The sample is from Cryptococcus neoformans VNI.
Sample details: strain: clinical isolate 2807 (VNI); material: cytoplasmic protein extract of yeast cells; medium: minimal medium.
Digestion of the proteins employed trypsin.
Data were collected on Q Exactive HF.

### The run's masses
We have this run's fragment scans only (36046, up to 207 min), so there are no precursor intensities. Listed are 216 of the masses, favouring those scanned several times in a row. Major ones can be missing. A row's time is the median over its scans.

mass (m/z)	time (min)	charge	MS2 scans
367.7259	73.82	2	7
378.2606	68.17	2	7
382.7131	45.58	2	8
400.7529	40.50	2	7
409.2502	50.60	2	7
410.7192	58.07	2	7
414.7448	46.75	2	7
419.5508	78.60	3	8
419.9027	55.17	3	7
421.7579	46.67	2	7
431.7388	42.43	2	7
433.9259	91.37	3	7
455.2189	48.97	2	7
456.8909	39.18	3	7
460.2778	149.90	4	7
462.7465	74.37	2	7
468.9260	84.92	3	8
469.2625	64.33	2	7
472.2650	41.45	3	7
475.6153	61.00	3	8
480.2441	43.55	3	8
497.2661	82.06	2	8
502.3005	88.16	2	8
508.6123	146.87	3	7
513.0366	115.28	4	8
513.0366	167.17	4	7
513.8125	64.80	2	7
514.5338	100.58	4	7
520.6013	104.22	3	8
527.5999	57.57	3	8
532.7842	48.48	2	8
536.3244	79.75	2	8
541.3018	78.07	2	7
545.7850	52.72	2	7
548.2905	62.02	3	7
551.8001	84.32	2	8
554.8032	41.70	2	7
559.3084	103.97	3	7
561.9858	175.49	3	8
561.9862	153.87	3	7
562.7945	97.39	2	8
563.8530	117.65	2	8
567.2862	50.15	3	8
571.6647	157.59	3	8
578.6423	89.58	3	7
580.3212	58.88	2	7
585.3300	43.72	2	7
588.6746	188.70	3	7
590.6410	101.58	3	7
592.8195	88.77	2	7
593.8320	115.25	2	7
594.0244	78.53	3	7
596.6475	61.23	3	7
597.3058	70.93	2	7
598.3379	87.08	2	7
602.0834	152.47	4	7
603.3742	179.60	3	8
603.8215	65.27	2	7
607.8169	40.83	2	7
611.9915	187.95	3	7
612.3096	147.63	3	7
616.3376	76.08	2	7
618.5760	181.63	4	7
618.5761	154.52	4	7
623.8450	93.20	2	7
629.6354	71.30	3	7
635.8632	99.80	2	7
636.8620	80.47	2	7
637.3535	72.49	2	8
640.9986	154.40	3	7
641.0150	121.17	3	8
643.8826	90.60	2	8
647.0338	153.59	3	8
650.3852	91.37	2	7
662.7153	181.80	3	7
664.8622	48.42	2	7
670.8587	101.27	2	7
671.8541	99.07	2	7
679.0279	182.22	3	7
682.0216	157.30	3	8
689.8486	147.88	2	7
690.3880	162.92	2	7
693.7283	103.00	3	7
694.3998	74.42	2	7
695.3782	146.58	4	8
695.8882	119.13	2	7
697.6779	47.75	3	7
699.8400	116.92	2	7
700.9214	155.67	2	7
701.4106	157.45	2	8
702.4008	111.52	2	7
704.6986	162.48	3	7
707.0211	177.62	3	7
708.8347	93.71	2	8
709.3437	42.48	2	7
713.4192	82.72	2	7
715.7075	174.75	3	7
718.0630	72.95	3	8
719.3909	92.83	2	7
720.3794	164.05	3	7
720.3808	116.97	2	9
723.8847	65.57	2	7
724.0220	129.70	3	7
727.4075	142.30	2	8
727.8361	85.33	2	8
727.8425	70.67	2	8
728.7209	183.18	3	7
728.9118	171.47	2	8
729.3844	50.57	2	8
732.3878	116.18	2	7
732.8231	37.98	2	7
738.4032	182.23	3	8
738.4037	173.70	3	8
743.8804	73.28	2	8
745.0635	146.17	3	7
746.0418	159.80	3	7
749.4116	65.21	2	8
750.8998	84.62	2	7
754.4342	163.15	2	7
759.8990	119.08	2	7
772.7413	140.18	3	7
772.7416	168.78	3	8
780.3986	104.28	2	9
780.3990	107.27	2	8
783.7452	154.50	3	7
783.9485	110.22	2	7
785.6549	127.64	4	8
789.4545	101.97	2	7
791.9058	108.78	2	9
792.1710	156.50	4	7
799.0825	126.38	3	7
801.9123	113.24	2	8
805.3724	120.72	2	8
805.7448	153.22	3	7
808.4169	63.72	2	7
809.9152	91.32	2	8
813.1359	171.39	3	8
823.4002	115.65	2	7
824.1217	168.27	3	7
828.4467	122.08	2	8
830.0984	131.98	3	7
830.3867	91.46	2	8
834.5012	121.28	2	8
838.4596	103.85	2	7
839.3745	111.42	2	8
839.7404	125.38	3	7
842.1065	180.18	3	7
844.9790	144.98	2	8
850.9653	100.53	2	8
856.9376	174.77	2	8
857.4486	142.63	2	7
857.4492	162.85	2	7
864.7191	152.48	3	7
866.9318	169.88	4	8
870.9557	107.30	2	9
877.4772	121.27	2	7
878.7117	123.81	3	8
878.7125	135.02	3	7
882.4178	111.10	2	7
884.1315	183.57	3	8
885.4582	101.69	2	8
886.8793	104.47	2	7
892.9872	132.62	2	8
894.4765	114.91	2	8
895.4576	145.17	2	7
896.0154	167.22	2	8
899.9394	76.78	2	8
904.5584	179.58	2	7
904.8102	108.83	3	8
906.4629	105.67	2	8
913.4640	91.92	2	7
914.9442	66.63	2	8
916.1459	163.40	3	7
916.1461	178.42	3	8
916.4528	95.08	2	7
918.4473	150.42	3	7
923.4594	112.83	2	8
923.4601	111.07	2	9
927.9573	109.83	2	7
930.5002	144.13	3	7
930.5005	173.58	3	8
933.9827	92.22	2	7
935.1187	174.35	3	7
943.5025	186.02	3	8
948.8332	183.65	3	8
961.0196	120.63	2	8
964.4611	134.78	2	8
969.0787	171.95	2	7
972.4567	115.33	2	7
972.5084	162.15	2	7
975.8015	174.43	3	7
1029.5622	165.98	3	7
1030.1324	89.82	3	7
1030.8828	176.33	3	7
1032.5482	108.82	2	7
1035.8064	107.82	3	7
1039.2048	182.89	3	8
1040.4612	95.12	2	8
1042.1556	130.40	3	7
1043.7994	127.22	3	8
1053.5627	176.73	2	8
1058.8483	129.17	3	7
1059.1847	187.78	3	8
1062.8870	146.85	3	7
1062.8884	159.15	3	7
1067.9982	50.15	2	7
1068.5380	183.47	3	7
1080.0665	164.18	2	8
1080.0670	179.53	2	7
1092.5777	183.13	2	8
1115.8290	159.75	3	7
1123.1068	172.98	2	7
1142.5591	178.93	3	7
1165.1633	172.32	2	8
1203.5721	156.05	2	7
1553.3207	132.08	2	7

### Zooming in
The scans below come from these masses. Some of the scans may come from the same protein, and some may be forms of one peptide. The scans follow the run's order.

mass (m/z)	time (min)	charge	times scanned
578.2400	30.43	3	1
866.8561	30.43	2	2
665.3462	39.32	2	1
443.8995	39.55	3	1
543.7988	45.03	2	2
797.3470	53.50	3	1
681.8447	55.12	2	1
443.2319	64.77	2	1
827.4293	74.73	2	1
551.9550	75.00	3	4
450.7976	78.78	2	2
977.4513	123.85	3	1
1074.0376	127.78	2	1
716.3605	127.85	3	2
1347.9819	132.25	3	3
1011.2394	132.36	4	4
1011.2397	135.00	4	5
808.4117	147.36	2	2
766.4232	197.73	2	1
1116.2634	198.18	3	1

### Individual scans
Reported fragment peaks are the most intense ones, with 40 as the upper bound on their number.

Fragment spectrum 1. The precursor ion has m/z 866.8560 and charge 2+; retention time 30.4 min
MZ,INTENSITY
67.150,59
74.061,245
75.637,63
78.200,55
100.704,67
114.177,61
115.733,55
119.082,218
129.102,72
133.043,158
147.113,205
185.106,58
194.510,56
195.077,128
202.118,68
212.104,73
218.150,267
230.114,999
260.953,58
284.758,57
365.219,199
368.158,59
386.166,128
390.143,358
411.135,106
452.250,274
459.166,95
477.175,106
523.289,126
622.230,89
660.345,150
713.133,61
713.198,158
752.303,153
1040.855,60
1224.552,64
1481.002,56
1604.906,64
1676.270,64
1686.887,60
Putative peptide: TQC(+57.02)SYAC(+57.02)SDHASFAK - 0.99
Protein: Peptide hydrolase (CNAG_04269, J9VWM8)
Fragment annotation: {"a1": 74.061, "y1-H2O": 129.102, "C(cam) immonium": 133.043, "y1": 147.113, "a2": 202.118, "b2-H2O": 212.104, "y2": 218.150, "b2": 230.114, "y3": 365.219, "b3": 390.143, "C(+57.02)SY internal": 411.135, "y4": 452.250, "b4-H2O": 459.166, "b4": 477.175, "y5": 523.289, "b5-H2O": 622.230, "y6": 660.345, "y13^2": 752.303}

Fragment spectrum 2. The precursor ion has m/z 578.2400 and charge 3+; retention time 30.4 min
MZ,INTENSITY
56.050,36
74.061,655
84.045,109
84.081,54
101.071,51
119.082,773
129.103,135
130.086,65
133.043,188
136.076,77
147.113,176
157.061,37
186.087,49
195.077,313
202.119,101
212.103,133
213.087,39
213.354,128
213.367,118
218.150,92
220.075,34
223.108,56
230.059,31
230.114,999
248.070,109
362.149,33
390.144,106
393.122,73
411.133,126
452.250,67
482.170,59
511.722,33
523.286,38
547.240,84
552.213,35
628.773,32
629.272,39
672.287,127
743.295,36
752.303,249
The same neutral mass as scan 1, in a different charge state and at about the same time. The peaks in common include scan 1's b2, b3, y1, y2, y4, y5 and y13^2.
Putative peptide: TQC(+57.02)SYAC(+57.02)SDHASFAK - 0.99
Protein: Peptide hydrolase (CNAG_04269, J9VWM8)
Fragment annotation: {"y1^2": 74.061, "Q-NH3 immonium": 84.045, "K-NH3 immonium": 84.081, "Q immonium": 101.071, "y1-H2O": 129.103, "y1-NH3": 130.086, "C(cam) immonium": 133.043, "Y immonium": 136.076, "y1": 147.113, "a2": 202.119, "b2-H2O": 212.103, "b2-NH3": 213.087, "y2": 218.150, "C(+57.02)S-CO internal": 220.075, "C(+57.02)S-H2O internal": 230.059, "b2": 230.114, "C(+57.02)S internal": 248.070, "a3": 362.149, "b3": 390.144, "C(+57.02)SY-H2O internal": 393.122, "C(+57.02)SY internal": 411.133, "y4": 452.250, "C(+57.02)SYA internal": 482.170, "y9^2": 511.722, "y5": 523.286, "y10^2": 547.240, "y11^2": 628.773, "y11^2 isotope": 629.272, "y12^2": 672.287, "y13-H2O^2": 743.295, "y13^2": 752.303}

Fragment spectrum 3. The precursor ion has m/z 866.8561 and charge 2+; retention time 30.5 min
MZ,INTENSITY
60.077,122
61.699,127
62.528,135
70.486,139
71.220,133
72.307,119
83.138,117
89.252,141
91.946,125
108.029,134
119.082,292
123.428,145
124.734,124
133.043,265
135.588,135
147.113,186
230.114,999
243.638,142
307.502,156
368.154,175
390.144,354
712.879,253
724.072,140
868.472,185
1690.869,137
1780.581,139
Same precursor as scan 1 and at about the same time. Shared peaks include that scan's b2, b3 and y1.
Putative peptide: TQC(+57.02)SYAC(+57.02)SDHASFAK - 0.60
Protein: Peptide hydrolase (CNAG_04269, J9VWM8), if the peptide is right
Fragment annotation: {"C(cam) immonium": 133.043, "y1": 147.113, "b2": 230.114, "b3": 390.144}

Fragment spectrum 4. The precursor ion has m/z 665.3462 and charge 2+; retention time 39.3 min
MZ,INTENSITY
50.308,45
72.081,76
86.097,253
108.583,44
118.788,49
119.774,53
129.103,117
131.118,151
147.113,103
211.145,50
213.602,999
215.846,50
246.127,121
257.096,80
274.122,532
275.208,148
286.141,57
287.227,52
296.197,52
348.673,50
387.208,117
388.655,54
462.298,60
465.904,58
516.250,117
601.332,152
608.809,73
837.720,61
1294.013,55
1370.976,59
Putative peptide: LC(+57.02)IEVNPNDKK - 0.99
Protein: Translation initiation factor RLI1 (CNAG_00754, J9VJY1)
Fragment annotation: {"V immonium": 72.081, "L/I immonium": 86.097, "y1-H2O": 129.103, "y1": 147.113, "a2": 246.127, "b2": 274.122, "y2": 275.208, "b3": 387.208, "b4": 516.250, "y5": 601.332, "y10^2": 608.809}

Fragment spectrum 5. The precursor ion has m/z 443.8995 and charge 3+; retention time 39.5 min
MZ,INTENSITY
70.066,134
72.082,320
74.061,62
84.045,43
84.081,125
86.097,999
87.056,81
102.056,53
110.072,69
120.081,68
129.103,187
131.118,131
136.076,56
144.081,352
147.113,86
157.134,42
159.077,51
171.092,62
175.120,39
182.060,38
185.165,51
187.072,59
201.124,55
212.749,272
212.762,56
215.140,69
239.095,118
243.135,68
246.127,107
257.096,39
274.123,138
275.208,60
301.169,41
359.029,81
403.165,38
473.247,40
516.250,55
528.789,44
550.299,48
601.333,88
Same neutral mass as scan 4, in a different charge state and at about the same time. Recurring here: that scan's b2, b4, y1, y2 and y5.
Putative peptide: LC(+57.02)IEVNPNDKK - 0.99
Protein: Translation initiation factor RLI1 (CNAG_00754, J9VJY1)
Fragment annotation: {"P immonium": 70.066, "V immonium": 72.082, "y1^2": 74.061, "E-H2O immonium": 84.045, "K-NH3 immonium": 84.081, "L/I immonium": 86.097, "N immonium": 87.056, "E immonium": 102.056, "y1-H2O": 129.103, "y1": 147.113, "IE-CO internal": 215.140, "IE internal": 243.135, "a2": 246.127, "b2": 274.123, "y2": 275.208, "y5^2": 301.169, "C(+57.02)IE internal": 403.165, "b4": 516.250, "y9^2": 528.789, "y5": 601.333}

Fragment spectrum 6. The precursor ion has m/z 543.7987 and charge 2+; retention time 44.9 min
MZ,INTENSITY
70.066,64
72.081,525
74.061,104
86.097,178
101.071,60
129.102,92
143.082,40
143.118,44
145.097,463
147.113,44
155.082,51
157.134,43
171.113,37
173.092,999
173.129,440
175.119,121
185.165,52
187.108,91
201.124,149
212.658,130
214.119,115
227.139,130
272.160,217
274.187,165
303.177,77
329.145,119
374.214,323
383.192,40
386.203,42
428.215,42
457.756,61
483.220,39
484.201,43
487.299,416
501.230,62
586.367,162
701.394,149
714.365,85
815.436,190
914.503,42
Putative peptide: TAVNDVIAQR - 0.99
Protein: Ribulose-phosphate 3-epimerase (CNAG_00684, J9VFE2)
Fragment annotation: {"V immonium": 72.081, "a1": 74.061, "L/I immonium": 86.097, "Q immonium": 101.071, "AV-CO internal": 143.118, "a2": 145.097, "b2-H2O": 155.082, "AV internal": 171.113, "b2": 173.092, "y1": 175.119, "VN internal": 214.119, "b3": 272.160, "y2": 303.177, "VND internal": 329.145, "y3": 374.214, "b4": 386.203, "VNDV internal": 428.215, "y8^2": 457.756, "b5-H2O": 483.220, "b5-NH3": 484.201, "y4": 487.299, "b5": 501.230, "y5": 586.367, "y6": 701.394, "y7": 815.436, "y8": 914.503}

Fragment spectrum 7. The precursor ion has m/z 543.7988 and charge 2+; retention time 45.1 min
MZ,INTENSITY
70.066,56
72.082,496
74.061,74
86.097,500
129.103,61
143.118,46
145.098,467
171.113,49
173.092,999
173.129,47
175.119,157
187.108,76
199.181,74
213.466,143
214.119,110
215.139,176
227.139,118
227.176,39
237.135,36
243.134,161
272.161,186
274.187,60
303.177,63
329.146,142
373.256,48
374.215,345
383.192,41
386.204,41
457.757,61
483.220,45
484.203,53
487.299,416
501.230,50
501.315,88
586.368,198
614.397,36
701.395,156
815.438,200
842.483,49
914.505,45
Same precursor as scan 6 and at about the same time. Recurring here: scan 6's y2, y3, y4, y5, y6, y7, y8 and y8^2.
Putative peptide: TAVNDVIAQR - 0.99
Protein: Ribulose-phosphate 3-epimerase (CNAG_00684, J9VFE2)
Fragment annotation: {"V immonium": 72.082, "a1": 74.061, "L/I immonium": 86.097, "AV-CO internal": 143.118, "a2": 145.098, "AV internal": 171.113, "b2": 173.092, "y1": 175.119, "VN internal": 214.119, "b3": 272.161, "y2": 303.177, "VND internal": 329.146, "y3": 374.215, "b4": 386.204, "y8^2": 457.757, "b5-H2O": 483.220, "b5-NH3": 484.203, "y4": 487.299, "b5": 501.230, "y5": 586.368, "y6": 701.395, "y7": 815.438, "y8": 914.505}
Likely also present: IENNLQVVR, charge 2, m/z 542.81; its peaks: b2 243.134, y2 274.187, y3 373.256, y4 501.315, y5 614.397, y7 842.483

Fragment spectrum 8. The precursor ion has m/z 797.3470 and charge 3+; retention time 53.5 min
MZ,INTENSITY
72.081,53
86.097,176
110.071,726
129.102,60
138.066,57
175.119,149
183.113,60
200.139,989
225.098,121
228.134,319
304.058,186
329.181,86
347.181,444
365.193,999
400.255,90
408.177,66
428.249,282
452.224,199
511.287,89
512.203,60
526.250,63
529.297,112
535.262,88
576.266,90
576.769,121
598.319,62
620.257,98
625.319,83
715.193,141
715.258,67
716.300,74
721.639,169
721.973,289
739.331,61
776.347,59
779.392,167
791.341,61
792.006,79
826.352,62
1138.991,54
Putative peptide: NIHSTADTM(+15.99)DHPEFSFTHMR - 0.90
Protein: Peptide hydrolase (CNAG_04269, J9VWM8)
Fragment annotation: {"L/I immonium": 86.097, "H immonium": 110.071, "y1": 175.119, "a2": 200.139, "HS internal": 225.098, "b2": 228.134, "b3-H2O": 347.181, "b3": 365.193, "b4": 452.224, "y4-H2O": 526.250, "b5-H2O": 535.262, "y9^2": 576.266, "y9^2 isotope": 576.769, "b11^2": 620.257, "y18^3": 721.639, "y18^3 isotope": 721.973, "b7": 739.331, "precursor-H2O^3": 791.341, "y13^2": 826.352}

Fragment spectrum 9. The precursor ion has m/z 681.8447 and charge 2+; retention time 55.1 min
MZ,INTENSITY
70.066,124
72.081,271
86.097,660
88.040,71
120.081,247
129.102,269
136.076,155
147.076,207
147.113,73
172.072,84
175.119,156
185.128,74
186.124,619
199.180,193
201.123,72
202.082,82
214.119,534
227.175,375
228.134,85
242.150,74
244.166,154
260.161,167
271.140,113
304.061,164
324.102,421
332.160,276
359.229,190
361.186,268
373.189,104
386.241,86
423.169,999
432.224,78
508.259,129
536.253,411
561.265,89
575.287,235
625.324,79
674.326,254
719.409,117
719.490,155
Putative peptide: NVFAEKPWSER - 0.99
Protein: Endonuclease/exonuclease/phosphatase (CNAG_01519, J9VYJ6)
Fragment annotation: {"P immonium": 70.066, "V immonium": 72.081, "F immonium": 120.081, "y1": 175.119, "a2": 186.124, "b2": 214.119, "b3": 361.186, "b4": 432.224, "b5": 561.265, "y9^2": 575.287, "y5": 674.326}

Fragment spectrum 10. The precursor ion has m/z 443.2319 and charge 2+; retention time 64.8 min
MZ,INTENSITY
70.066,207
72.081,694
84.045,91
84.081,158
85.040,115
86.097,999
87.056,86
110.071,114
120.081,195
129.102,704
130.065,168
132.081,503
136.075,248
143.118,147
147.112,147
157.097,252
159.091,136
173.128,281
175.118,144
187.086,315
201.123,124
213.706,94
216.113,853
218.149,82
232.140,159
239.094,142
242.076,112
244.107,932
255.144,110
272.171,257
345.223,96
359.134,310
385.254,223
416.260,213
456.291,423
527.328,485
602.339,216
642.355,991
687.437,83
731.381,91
Putative peptide: GWDAALPR - 0.99
Protein: Endonuclease/exonuclease/phosphatase (CNAG_01519, J9VYJ6)
Fragment annotation: {"P immonium": 70.066, "L/I immonium": 86.097, "W immonium": 159.091, "y1": 175.118, "a2": 216.113, "b2": 244.107, "y2-NH3": 255.144, "y2": 272.171, "b3": 359.134, "y3": 385.254, "y4": 456.291, "y5": 527.328, "y6": 642.355}

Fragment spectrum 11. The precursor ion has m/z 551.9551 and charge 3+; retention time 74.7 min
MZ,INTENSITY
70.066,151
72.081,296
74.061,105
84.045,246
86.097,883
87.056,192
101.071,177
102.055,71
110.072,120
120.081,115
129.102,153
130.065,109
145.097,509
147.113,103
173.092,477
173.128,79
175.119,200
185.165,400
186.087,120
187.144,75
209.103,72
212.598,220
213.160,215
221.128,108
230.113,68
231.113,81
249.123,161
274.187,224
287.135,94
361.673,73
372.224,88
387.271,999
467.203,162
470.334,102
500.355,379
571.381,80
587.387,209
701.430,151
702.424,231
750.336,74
Putative peptide: EFAHPWGQNSIIVR - 0.90
Protein: Peptide hydrolase (CNAG_04269, J9VWM8)
Fragment annotation: {"P immonium": 70.066, "V immonium": 72.081, "E-H2O immonium": 84.045, "L/I immonium": 86.097, "N immonium": 87.056, "Q immonium": 101.071, "a1": 102.055, "H immonium": 110.072, "F immonium": 120.081, "y1": 175.119, "IV-CO internal": 185.165, "GQ internal": 186.087, "AH internal": 209.103, "IV internal": 213.160, "a2": 249.123, "y2": 274.187, "y3": 387.271, "b4-H2O": 467.203, "y4": 500.355, "y5": 587.387, "y6": 701.430, "b6-H2O": 750.336}

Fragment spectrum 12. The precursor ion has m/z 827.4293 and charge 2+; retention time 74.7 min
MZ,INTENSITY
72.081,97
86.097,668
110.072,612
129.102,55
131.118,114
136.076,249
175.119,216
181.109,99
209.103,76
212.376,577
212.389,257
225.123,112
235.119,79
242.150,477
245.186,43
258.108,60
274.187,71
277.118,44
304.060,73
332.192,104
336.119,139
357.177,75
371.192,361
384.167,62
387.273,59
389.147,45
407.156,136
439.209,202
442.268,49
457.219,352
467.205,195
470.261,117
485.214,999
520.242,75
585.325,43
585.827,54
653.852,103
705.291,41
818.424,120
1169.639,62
Same neutral mass as scan 11, at another charge and at about the same time. Recurring here: that scan's y1, y2 and y3.
Putative peptide: EFAHPWGQNSIIVR - 0.90
Protein: Peptide hydrolase (CNAG_04269, J9VWM8)
Fragment annotation: {"V immonium": 72.081, "L/I immonium": 86.097, "H immonium": 110.072, "y1": 175.119, "AH-CO internal": 181.109, "AH internal": 209.103, "HP internal": 235.119, "y2": 274.187, "b2": 277.118, "y3": 387.273, "a4": 457.219, "b4-H2O": 467.205, "b4": 485.214, "y10^2": 585.325, "y10^2 isotope": 585.827, "y11^2": 653.852, "precursor-H2O^2": 818.424, "y10": 1169.639}

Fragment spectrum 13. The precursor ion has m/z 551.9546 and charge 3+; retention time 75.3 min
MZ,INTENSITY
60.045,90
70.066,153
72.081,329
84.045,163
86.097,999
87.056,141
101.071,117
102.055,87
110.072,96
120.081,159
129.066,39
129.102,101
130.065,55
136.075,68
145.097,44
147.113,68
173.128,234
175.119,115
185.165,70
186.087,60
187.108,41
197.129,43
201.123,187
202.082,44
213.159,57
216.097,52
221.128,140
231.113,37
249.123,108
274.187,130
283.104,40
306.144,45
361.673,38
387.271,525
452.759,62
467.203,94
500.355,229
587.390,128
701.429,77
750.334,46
Same precursor as scan 11. The peaks in common include that scan's y1, y2, y3, y4, y5 and y6.
Putative peptide: EFAHPWGQNSIIVR - 0.90
Protein: Peptide hydrolase (CNAG_04269, J9VWM8)
Fragment annotation: {"S immonium": 60.045, "P immonium": 70.066, "V immonium": 72.081, "E-H2O immonium": 84.045, "L/I immonium": 86.097, "N immonium": 87.056, "Q immonium": 101.071, "a1": 102.055, "H immonium": 110.072, "F immonium": 120.081, "SI-CO internal": 173.128, "y1": 175.119, "IV-CO internal": 185.165, "GQ internal": 186.087, "SI internal": 201.123, "NS internal": 202.082, "IV internal": 213.159, "a2": 249.123, "y2": 274.187, "y3": 387.271, "b4-H2O": 467.203, "y4": 500.355, "y5": 587.390, "y6": 701.429, "b6-H2O": 750.334}

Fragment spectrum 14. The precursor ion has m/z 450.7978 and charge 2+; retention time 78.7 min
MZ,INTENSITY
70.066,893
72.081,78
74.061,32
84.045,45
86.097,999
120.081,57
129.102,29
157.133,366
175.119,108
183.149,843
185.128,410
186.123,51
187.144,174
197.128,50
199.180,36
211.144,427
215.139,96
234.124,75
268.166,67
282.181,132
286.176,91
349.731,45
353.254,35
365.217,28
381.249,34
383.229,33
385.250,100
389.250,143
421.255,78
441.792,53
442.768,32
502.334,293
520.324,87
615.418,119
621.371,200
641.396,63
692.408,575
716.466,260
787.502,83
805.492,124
Putative peptide: IATLLTLR - 0.99
Protein: Endonuclease/exonuclease/phosphatase (CNAG_01519, J9VYJ6)
Fragment annotation: {"T immonium": 74.061, "L/I immonium": 86.097, "a2": 157.133, "y1": 175.119, "b2": 185.128, "TL-CO internal": 187.144, "TL-H2O internal": 197.128, "TL internal": 215.139, "b3-H2O": 268.166, "b3": 286.176, "y6-H2O^2": 349.731, "b4-H2O": 381.249, "y7-H2O^2": 385.250, "y3": 389.250, "precursor-H2O^2": 441.792, "y4": 502.334, "y5": 615.418, "y6": 716.466, "y7": 787.502}

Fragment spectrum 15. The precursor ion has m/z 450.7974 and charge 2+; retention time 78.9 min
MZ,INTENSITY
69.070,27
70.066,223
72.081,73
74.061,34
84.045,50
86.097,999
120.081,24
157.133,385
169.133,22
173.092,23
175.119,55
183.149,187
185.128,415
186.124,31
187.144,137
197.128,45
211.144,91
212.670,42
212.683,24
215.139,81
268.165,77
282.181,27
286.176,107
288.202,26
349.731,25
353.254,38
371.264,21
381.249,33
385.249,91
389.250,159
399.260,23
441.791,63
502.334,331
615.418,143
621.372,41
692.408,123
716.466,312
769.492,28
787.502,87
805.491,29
Same precursor as scan 14 and at about the same time. Shared peaks include that scan's b2, b3, y1, y3, y4, y5, y6 and y7.
Putative peptide: IATLLTLR - 0.98
Protein: Endonuclease/exonuclease/phosphatase (CNAG_01519, J9VYJ6)
Fragment annotation: {"T immonium": 74.061, "L/I immonium": 86.097, "a2": 157.133, "AT internal": 173.092, "y1": 175.119, "b2": 185.128, "TL-CO internal": 187.144, "TL-H2O internal": 197.128, "TL internal": 215.139, "b3-H2O": 268.165, "b3": 286.176, "y2": 288.202, "y6-H2O^2": 349.731, "a4": 371.264, "b4-H2O": 381.249, "y7-H2O^2": 385.249, "y3": 389.250, "b4": 399.260, "precursor-H2O^2": 441.791, "y4": 502.334, "y5": 615.418, "y6": 716.466, "y7-H2O": 769.492, "y7": 787.502}

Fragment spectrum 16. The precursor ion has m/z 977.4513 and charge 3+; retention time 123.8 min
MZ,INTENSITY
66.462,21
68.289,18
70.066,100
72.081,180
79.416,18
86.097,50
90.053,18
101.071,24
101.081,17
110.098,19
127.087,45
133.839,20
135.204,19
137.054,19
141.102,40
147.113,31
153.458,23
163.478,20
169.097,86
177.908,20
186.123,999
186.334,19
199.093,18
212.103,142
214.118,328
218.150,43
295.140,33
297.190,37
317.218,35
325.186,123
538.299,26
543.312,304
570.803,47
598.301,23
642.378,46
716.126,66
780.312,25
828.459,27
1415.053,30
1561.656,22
Putative peptide: NVPNIFMDC(+57.02)HMMVSNPSQWVPEVAK - 0.90
Protein: Ribulose-phosphate 3-epimerase (CNAG_00684, J9VFE2)
Fragment annotation: {"P immonium": 70.066, "V immonium": 72.081, "L/I immonium": 86.097, "Q immonium": 101.071, "y1": 147.113, "a2": 186.123, "PN internal": 212.103, "b2": 214.118, "y2": 218.150, "y3": 317.218, "PNI internal": 325.186, "b5": 538.299, "y5": 543.312, "y10^2": 570.803, "PSQWV internal": 598.301, "y6": 642.378, "y7": 828.459}

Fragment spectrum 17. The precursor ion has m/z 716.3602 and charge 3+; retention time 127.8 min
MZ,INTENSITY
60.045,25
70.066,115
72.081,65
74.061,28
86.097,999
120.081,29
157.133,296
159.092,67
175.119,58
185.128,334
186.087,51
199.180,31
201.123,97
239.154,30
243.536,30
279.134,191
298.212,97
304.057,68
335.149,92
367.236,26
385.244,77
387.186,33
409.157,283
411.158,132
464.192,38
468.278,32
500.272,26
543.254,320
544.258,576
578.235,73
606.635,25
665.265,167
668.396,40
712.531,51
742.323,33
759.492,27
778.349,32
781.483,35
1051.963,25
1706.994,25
Putative peptide: AIISPSVLASDLSDLSNEC(+57.02)R - 0.99
Protein: Ribulose-phosphate 3-epimerase (CNAG_00684, J9VFE2)
Fragment annotation: {"S immonium": 60.045, "P immonium": 70.066, "V immonium": 72.081, "L/I immonium": 86.097, "a2": 157.133, "y1": 175.119, "b2": 185.128, "IS internal": 201.123, "b3": 298.212, "y2": 335.149, "b4-H2O": 367.236, "b4": 385.244, "LASD internal": 387.186, "y3": 464.192, "PSVLA internal": 468.278, "y4": 578.235, "y5": 665.265, "b7": 668.396, "y6": 778.349, "b8": 781.483}

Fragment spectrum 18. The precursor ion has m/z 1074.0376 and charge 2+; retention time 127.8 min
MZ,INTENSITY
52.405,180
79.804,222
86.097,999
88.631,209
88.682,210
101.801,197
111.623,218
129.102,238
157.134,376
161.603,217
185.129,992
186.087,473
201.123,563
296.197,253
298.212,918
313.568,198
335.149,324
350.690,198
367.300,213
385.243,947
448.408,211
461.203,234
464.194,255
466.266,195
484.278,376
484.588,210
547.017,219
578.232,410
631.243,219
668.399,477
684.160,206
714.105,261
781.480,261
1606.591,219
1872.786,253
The same neutral mass as scan 17, in a different charge state and at about the same time. The peaks in common include that scan's b2, b3, b4, b7, b8, y2, y3 and y4.
Putative peptide: AIISPSVLASDLSDLSNEC(+57.02)R - 0.90
Protein: Ribulose-phosphate 3-epimerase (CNAG_00684, J9VFE2)
Fragment annotation: {"L/I immonium": 86.097, "a2": 157.134, "b2": 185.129, "IS internal": 201.123, "b3": 298.212, "y2": 335.149, "b4": 385.243, "y3": 464.194, "y4": 578.232, "b7": 668.399, "b8": 781.480}

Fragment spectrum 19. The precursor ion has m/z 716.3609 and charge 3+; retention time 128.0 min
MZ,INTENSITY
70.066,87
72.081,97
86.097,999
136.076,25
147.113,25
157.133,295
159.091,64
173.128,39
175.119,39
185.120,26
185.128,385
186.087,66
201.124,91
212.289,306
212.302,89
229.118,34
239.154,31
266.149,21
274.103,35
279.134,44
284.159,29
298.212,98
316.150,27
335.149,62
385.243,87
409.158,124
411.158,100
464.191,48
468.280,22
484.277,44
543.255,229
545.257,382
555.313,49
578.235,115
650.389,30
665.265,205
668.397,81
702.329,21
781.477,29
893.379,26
The same neutral mass as scan 18, in a different charge state and at about the same time. Shared peaks include scan 18's b2, b3, b4, b7, b8, y2, y3 and y4.
Putative peptide: AIISPSVLASDLSDLSNEC(+57.02)R - 0.99
Protein: Ribulose-phosphate 3-epimerase (CNAG_00684, J9VFE2)
Fragment annotation: {"P immonium": 70.066, "V immonium": 72.081, "L/I immonium": 86.097, "a2": 157.133, "IS-CO internal": 173.128, "y1": 175.119, "b2": 185.128, "IS internal": 201.124, "DL internal": 229.118, "PSV-H2O internal": 266.149, "ASD internal": 274.103, "PSV internal": 284.159, "b3": 298.212, "SDL internal": 316.150, "y2": 335.149, "b4": 385.243, "y3": 464.191, "PSVLA internal": 468.280, "PSVLAS internal": 555.313, "y4": 578.235, "b7-H2O": 650.389, "y5": 665.265, "b7": 668.397, "b8": 781.477, "y7": 893.379}

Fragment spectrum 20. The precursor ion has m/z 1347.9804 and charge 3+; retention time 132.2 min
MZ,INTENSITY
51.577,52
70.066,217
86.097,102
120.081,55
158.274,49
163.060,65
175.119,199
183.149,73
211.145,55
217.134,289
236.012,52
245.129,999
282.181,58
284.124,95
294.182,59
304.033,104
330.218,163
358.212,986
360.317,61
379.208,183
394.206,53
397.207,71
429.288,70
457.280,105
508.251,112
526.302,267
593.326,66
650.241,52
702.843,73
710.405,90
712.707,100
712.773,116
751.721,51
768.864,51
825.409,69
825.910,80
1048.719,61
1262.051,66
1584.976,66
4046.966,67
Putative peptide: DAPITIVGSHQDSTNIVPFLPAPGADDDGSGTTSSLEGFR - 0.60
Protein: Peptide hydrolase (CNAG_04269, J9VWM8), if the peptide is right
Fragment annotation: {"P immonium": 70.066, "L/I immonium": 86.097, "F immonium": 120.081, "y1": 175.119, "API internal": 282.181, "b3": 284.124, "PFL internal": 358.212, "y3": 379.208, "PAPGA internal": 394.206, "b4": 397.207, "IVPF internal": 457.280, "y4": 508.251, "PFLPA internal": 526.302, "b6-H2O": 593.326, "b14-H2O^2": 702.843, "b7": 710.405, "b15^2": 768.864, "b16^2": 825.409, "b16^2 isotope": 825.910}

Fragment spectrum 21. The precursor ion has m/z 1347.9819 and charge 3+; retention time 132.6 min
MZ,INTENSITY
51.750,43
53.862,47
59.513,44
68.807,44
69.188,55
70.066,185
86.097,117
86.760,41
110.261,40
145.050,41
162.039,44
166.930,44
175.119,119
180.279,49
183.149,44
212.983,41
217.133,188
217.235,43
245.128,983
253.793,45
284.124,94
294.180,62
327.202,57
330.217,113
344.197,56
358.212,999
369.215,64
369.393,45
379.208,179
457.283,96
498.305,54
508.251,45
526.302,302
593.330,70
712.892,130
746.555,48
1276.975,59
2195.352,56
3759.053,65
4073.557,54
Putative peptide: DAPITIVGSHQDSTNIVPFLPAPGADDDGSGTTSSLEGFR - 0.60
Protein: Peptide hydrolase (CNAG_04269, J9VWM8), if the peptide is right
Fragment annotation: {"P immonium": 70.066, "L/I immonium": 86.097, "y1": 175.119, "b3": 284.124, "y3": 379.208, "y4": 508.251, "b6-H2O": 593.330}

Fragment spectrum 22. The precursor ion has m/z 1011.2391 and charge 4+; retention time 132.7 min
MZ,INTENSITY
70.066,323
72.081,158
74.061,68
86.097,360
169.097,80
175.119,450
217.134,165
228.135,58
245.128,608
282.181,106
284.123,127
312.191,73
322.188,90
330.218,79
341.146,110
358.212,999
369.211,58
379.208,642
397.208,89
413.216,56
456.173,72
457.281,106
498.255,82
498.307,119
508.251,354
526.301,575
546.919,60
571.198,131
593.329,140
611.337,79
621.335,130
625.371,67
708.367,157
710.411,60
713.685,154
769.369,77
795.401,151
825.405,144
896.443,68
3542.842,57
Putative peptide: DAPITIVGSHQDSTNIVPFLPAPGADDDGSGTTSSLEGFR - 0.90
Protein: Peptide hydrolase (CNAG_04269, J9VWM8)
Fragment annotation: {"P immonium": 70.066, "V immonium": 72.081, "T immonium": 74.061, "L/I immonium": 86.097, "AP internal": 169.097, "y1": 175.119, "PF-CO internal": 217.134, "NI internal": 228.135, "PF internal": 245.128, "API internal": 282.181, "b3": 284.123, "PIT internal": 312.191, "y2": 322.188, "PGAD internal": 341.146, "PFL internal": 358.212, "a4": 369.211, "y3": 379.208, "b4": 397.208, "PGADD internal": 456.173, "IVPF internal": 457.281, "b5": 498.255, "y4": 508.251, "PFLPA internal": 526.301, "PGADDD internal": 571.198, "b6-H2O": 593.329, "b6": 611.337, "y5": 621.335, "y6": 708.367, "b7": 710.411, "y7": 795.401, "b16^2": 825.405, "y8": 896.443}

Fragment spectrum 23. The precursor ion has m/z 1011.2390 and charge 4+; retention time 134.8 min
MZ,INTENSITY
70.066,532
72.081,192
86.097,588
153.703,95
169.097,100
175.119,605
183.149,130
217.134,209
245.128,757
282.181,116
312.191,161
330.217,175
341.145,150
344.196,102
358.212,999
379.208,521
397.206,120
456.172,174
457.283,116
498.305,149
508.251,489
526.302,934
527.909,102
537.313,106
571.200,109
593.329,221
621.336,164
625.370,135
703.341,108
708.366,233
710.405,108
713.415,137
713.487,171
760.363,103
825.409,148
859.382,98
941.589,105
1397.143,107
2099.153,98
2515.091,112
Same precursor as scan 22, but 2 min later. The peaks in common include that scan's b4, b7, b16^2, y1, y3, y4, y5 and y6.
Putative peptide: DAPITIVGSHQDSTNIVPFLPAPGADDDGSGTTSSLEGFR - 0.60
Protein: Peptide hydrolase (CNAG_04269, J9VWM8), if the peptide is right
Fragment annotation: {"P immonium": 70.066, "V immonium": 72.081, "L/I immonium": 86.097, "AP internal": 169.097, "y1": 175.119, "PF-CO internal": 217.134, "PF internal": 245.128, "API internal": 282.181, "PIT internal": 312.191, "PGAD internal": 341.145, "VPF internal": 344.196, "PFL internal": 358.212, "y3": 379.208, "b4": 397.206, "PGADD internal": 456.172, "IVPF internal": 457.283, "y4": 508.251, "PFLPA internal": 526.302, "PGADDD internal": 571.200, "b6-H2O": 593.329, "y5": 621.336, "y6": 708.366, "b7": 710.405, "b16^2": 825.409}

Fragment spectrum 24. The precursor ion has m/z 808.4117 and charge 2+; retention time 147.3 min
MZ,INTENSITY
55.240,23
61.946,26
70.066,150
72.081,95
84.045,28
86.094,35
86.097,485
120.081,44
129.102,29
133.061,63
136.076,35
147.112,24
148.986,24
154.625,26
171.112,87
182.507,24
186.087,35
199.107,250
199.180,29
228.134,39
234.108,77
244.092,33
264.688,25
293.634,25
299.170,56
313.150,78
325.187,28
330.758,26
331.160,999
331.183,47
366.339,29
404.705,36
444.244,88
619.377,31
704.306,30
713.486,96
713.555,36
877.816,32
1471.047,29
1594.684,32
Putative peptide: C(+57.02)PFDAIQILNLPTN - 0.80
Protein: Translation initiation factor RLI1 (CNAG_00754, J9VJY1), if the peptide is right
Fragment annotation: {"P immonium": 70.066, "Q-NH3 immonium": 84.045, "L/I immonium": 86.097, "F immonium": 120.081, "y1": 133.061, "PT-CO internal": 171.112, "PT internal": 199.107, "LN internal": 228.134, "y2": 234.108, "y3-H2O": 313.150, "NLP internal": 325.187, "y3": 331.160, "y4": 444.244, "b6": 704.306}

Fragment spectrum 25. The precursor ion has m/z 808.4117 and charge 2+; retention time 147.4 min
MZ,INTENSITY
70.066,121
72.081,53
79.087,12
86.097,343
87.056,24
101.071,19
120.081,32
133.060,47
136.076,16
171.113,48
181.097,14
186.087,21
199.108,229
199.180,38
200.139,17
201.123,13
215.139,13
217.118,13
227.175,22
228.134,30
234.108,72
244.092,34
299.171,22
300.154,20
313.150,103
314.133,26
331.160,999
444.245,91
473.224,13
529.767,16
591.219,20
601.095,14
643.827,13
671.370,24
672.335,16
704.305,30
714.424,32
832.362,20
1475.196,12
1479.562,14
Putative peptide: C(+57.02)PFDAIQILNLPTN - 0.99
Protein: Translation initiation factor RLI1 (CNAG_00754, J9VJY1)
Fragment annotation: {"P immonium": 70.066, "L/I immonium": 86.097, "N immonium": 87.056, "Q immonium": 101.071, "F immonium": 120.081, "y1": 133.060, "PT-CO internal": 171.113, "PT-H2O internal": 181.097, "PT internal": 199.108, "IL-CO internal": 199.180, "LN-CO internal": 200.139, "IL internal": 227.175, "LN internal": 228.134, "y2": 234.108, "DAI internal": 300.154, "y3-H2O": 313.150, "y3-NH3": 314.133, "y3": 331.160, "y4": 444.245, "b5": 591.219, "y6": 671.370, "PFDAIQ internal": 672.335, "b6": 704.305, "b7": 832.362}

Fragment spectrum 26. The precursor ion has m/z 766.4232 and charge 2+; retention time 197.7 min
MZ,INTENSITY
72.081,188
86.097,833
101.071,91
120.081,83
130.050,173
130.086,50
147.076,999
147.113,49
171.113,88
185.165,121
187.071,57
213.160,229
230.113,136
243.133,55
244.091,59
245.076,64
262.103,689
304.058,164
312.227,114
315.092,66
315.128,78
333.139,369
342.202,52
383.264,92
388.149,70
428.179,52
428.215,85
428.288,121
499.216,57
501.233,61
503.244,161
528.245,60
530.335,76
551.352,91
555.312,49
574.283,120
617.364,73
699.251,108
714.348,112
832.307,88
Putative peptide: LVVAFSVELAGIADQ - 0.99
Protein: Peptide hydrolase (CNAG_04269, J9VWM8)
Fragment annotation: {"V immonium": 72.081, "L/I immonium": 86.097, "Q immonium": 101.071, "F immonium": 120.081, "y1-NH3": 130.050, "y1": 147.076, "VA internal": 171.113, "a2": 185.165, "AD internal": 187.071, "b2": 213.160, "EL internal": 243.133, "y2-H2O": 244.091, "y2-NH3": 245.076, "y2": 262.103, "b3": 312.227, "y3-H2O": 315.128, "y3": 333.139, "VEL internal": 342.202, "b4": 383.264, "y4-H2O": 428.215, "y5": 503.244, "b5": 530.335, "y6": 574.283, "b6": 617.364}

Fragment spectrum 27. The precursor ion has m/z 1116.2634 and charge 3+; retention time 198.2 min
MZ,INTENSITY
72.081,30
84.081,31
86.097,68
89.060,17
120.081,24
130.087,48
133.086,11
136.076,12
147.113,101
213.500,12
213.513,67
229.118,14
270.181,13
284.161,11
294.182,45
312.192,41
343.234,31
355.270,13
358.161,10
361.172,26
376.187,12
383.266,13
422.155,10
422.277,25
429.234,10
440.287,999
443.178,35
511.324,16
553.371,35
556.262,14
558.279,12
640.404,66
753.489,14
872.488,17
Putative peptide: VGIIQDFVDPALTEFVESLVEEYLSIPPVK - 0.90
Protein: Peptide hydrolase (CNAG_04269, J9VWM8)
Fragment annotation: {"V immonium": 72.081, "K-NH3 immonium": 84.081, "L/I immonium": 86.097, "F immonium": 120.081, "y1-NH3": 130.087, "Y immonium": 136.076, "y1": 147.113, "VE internal": 229.118, "b3": 270.181, "PPV internal": 294.182, "y6-NH3^2": 312.192, "y3": 343.234, "a4": 355.270, "VEE internal": 358.161, "EFV internal": 376.187, "b4": 383.266, "EEY internal": 422.155, "y4-H2O": 422.277, "VESL internal": 429.234, "y4": 440.287, "b5": 511.324, "y5": 553.371, "y6": 640.404, "y7": 753.489, "b8": 872.488}

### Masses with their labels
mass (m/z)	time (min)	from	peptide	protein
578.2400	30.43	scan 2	TQC(+57.02)SYAC(+57.02)SDHASFAK	Peptide hydrolase (J9VWM8)
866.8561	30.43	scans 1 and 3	TQC(+57.02)SYAC(+57.02)SDHASFAK	Peptide hydrolase (J9VWM8)
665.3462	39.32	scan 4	LC(+57.02)IEVNPNDKK	Translation initiation factor RLI1 (J9VJY1)
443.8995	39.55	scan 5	LC(+57.02)IEVNPNDKK	Translation initiation factor RLI1 (J9VJY1)
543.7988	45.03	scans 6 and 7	TAVNDVIAQR	Ribulose-phosphate 3-epimerase (J9VFE2)
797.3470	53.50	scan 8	NIHSTADTM(+15.99)DHPEFSFTHMR	Peptide hydrolase (J9VWM8)
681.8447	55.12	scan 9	NVFAEKPWSER	Endonuclease/exonuclease/phosphatase (J9VYJ6)
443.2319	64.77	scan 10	GWDAALPR	Endonuclease/exonuclease/phosphatase (J9VYJ6)
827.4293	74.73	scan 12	EFAHPWGQNSIIVR	Peptide hydrolase (J9VWM8)
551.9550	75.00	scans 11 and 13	EFAHPWGQNSIIVR	Peptide hydrolase (J9VWM8)
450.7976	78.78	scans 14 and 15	IATLLTLR	Endonuclease/exonuclease/phosphatase (J9VYJ6)
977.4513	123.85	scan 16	NVPNIFMDC(+57.02)HMMVSNPSQWVPEVAK	Ribulose-phosphate 3-epimerase (J9VFE2)
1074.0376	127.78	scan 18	AIISPSVLASDLSDLSNEC(+57.02)R	Ribulose-phosphate 3-epimerase (J9VFE2)
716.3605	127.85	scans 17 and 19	AIISPSVLASDLSDLSNEC(+57.02)R	Ribulose-phosphate 3-epimerase (J9VFE2)
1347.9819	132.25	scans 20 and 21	DAPITIVGSHQDSTNIVPFLPAPGADDDGSGTTSSLEGFR (uncertain)	Peptide hydrolase (J9VWM8), if the peptide is right
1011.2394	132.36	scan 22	DAPITIVGSHQDSTNIVPFLPAPGADDDGSGTTSSLEGFR	Peptide hydrolase (J9VWM8)
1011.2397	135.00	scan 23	DAPITIVGSHQDSTNIVPFLPAPGADDDGSGTTSSLEGFR (uncertain)	Peptide hydrolase (J9VWM8), if the peptide is right
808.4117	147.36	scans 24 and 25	C(+57.02)PFDAIQILNLPTN	Translation initiation factor RLI1 (J9VJY1)
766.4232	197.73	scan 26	LVVAFSVELAGIADQ	Peptide hydrolase (J9VWM8)
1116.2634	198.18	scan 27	VGIIQDFVDPALTEFVESLVEEYLSIPPVK	Peptide hydrolase (J9VWM8)

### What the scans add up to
- Scans 1, 2, 8, 11, 12, 13, 22, 26 and 27: 6 peptides of Peptide hydrolase (CNAG_04269, J9VWM8). These scans cover residues 176-189, 199-238, 300-344, 364-383 and 388-402 of its 402 residues. Scans 3, 20, 21 and 23 may belong here too.
- Scans 4, 5 and 25: 2 peptides of Translation initiation factor RLI1 (CNAG_00754, J9VJY1). These scans cover residues 37-47 and 65-78 of its 603 residues. Scan 24 may belong here too.
- Scans 6, 7, 16, 17, 18 and 19: 3 peptides of Ribulose-phosphate 3-epimerase (CNAG_00684, J9VFE2). These scans cover residues 4-23, 59-83 and 214-223 of its 224 residues.
- Scans 9, 10, 14 and 15: 3 peptides of Endonuclease/exonuclease/phosphatase (CNAG_01519, J9VYJ6). These scans cover residues 43-53 and 138-153 of its 353 residues.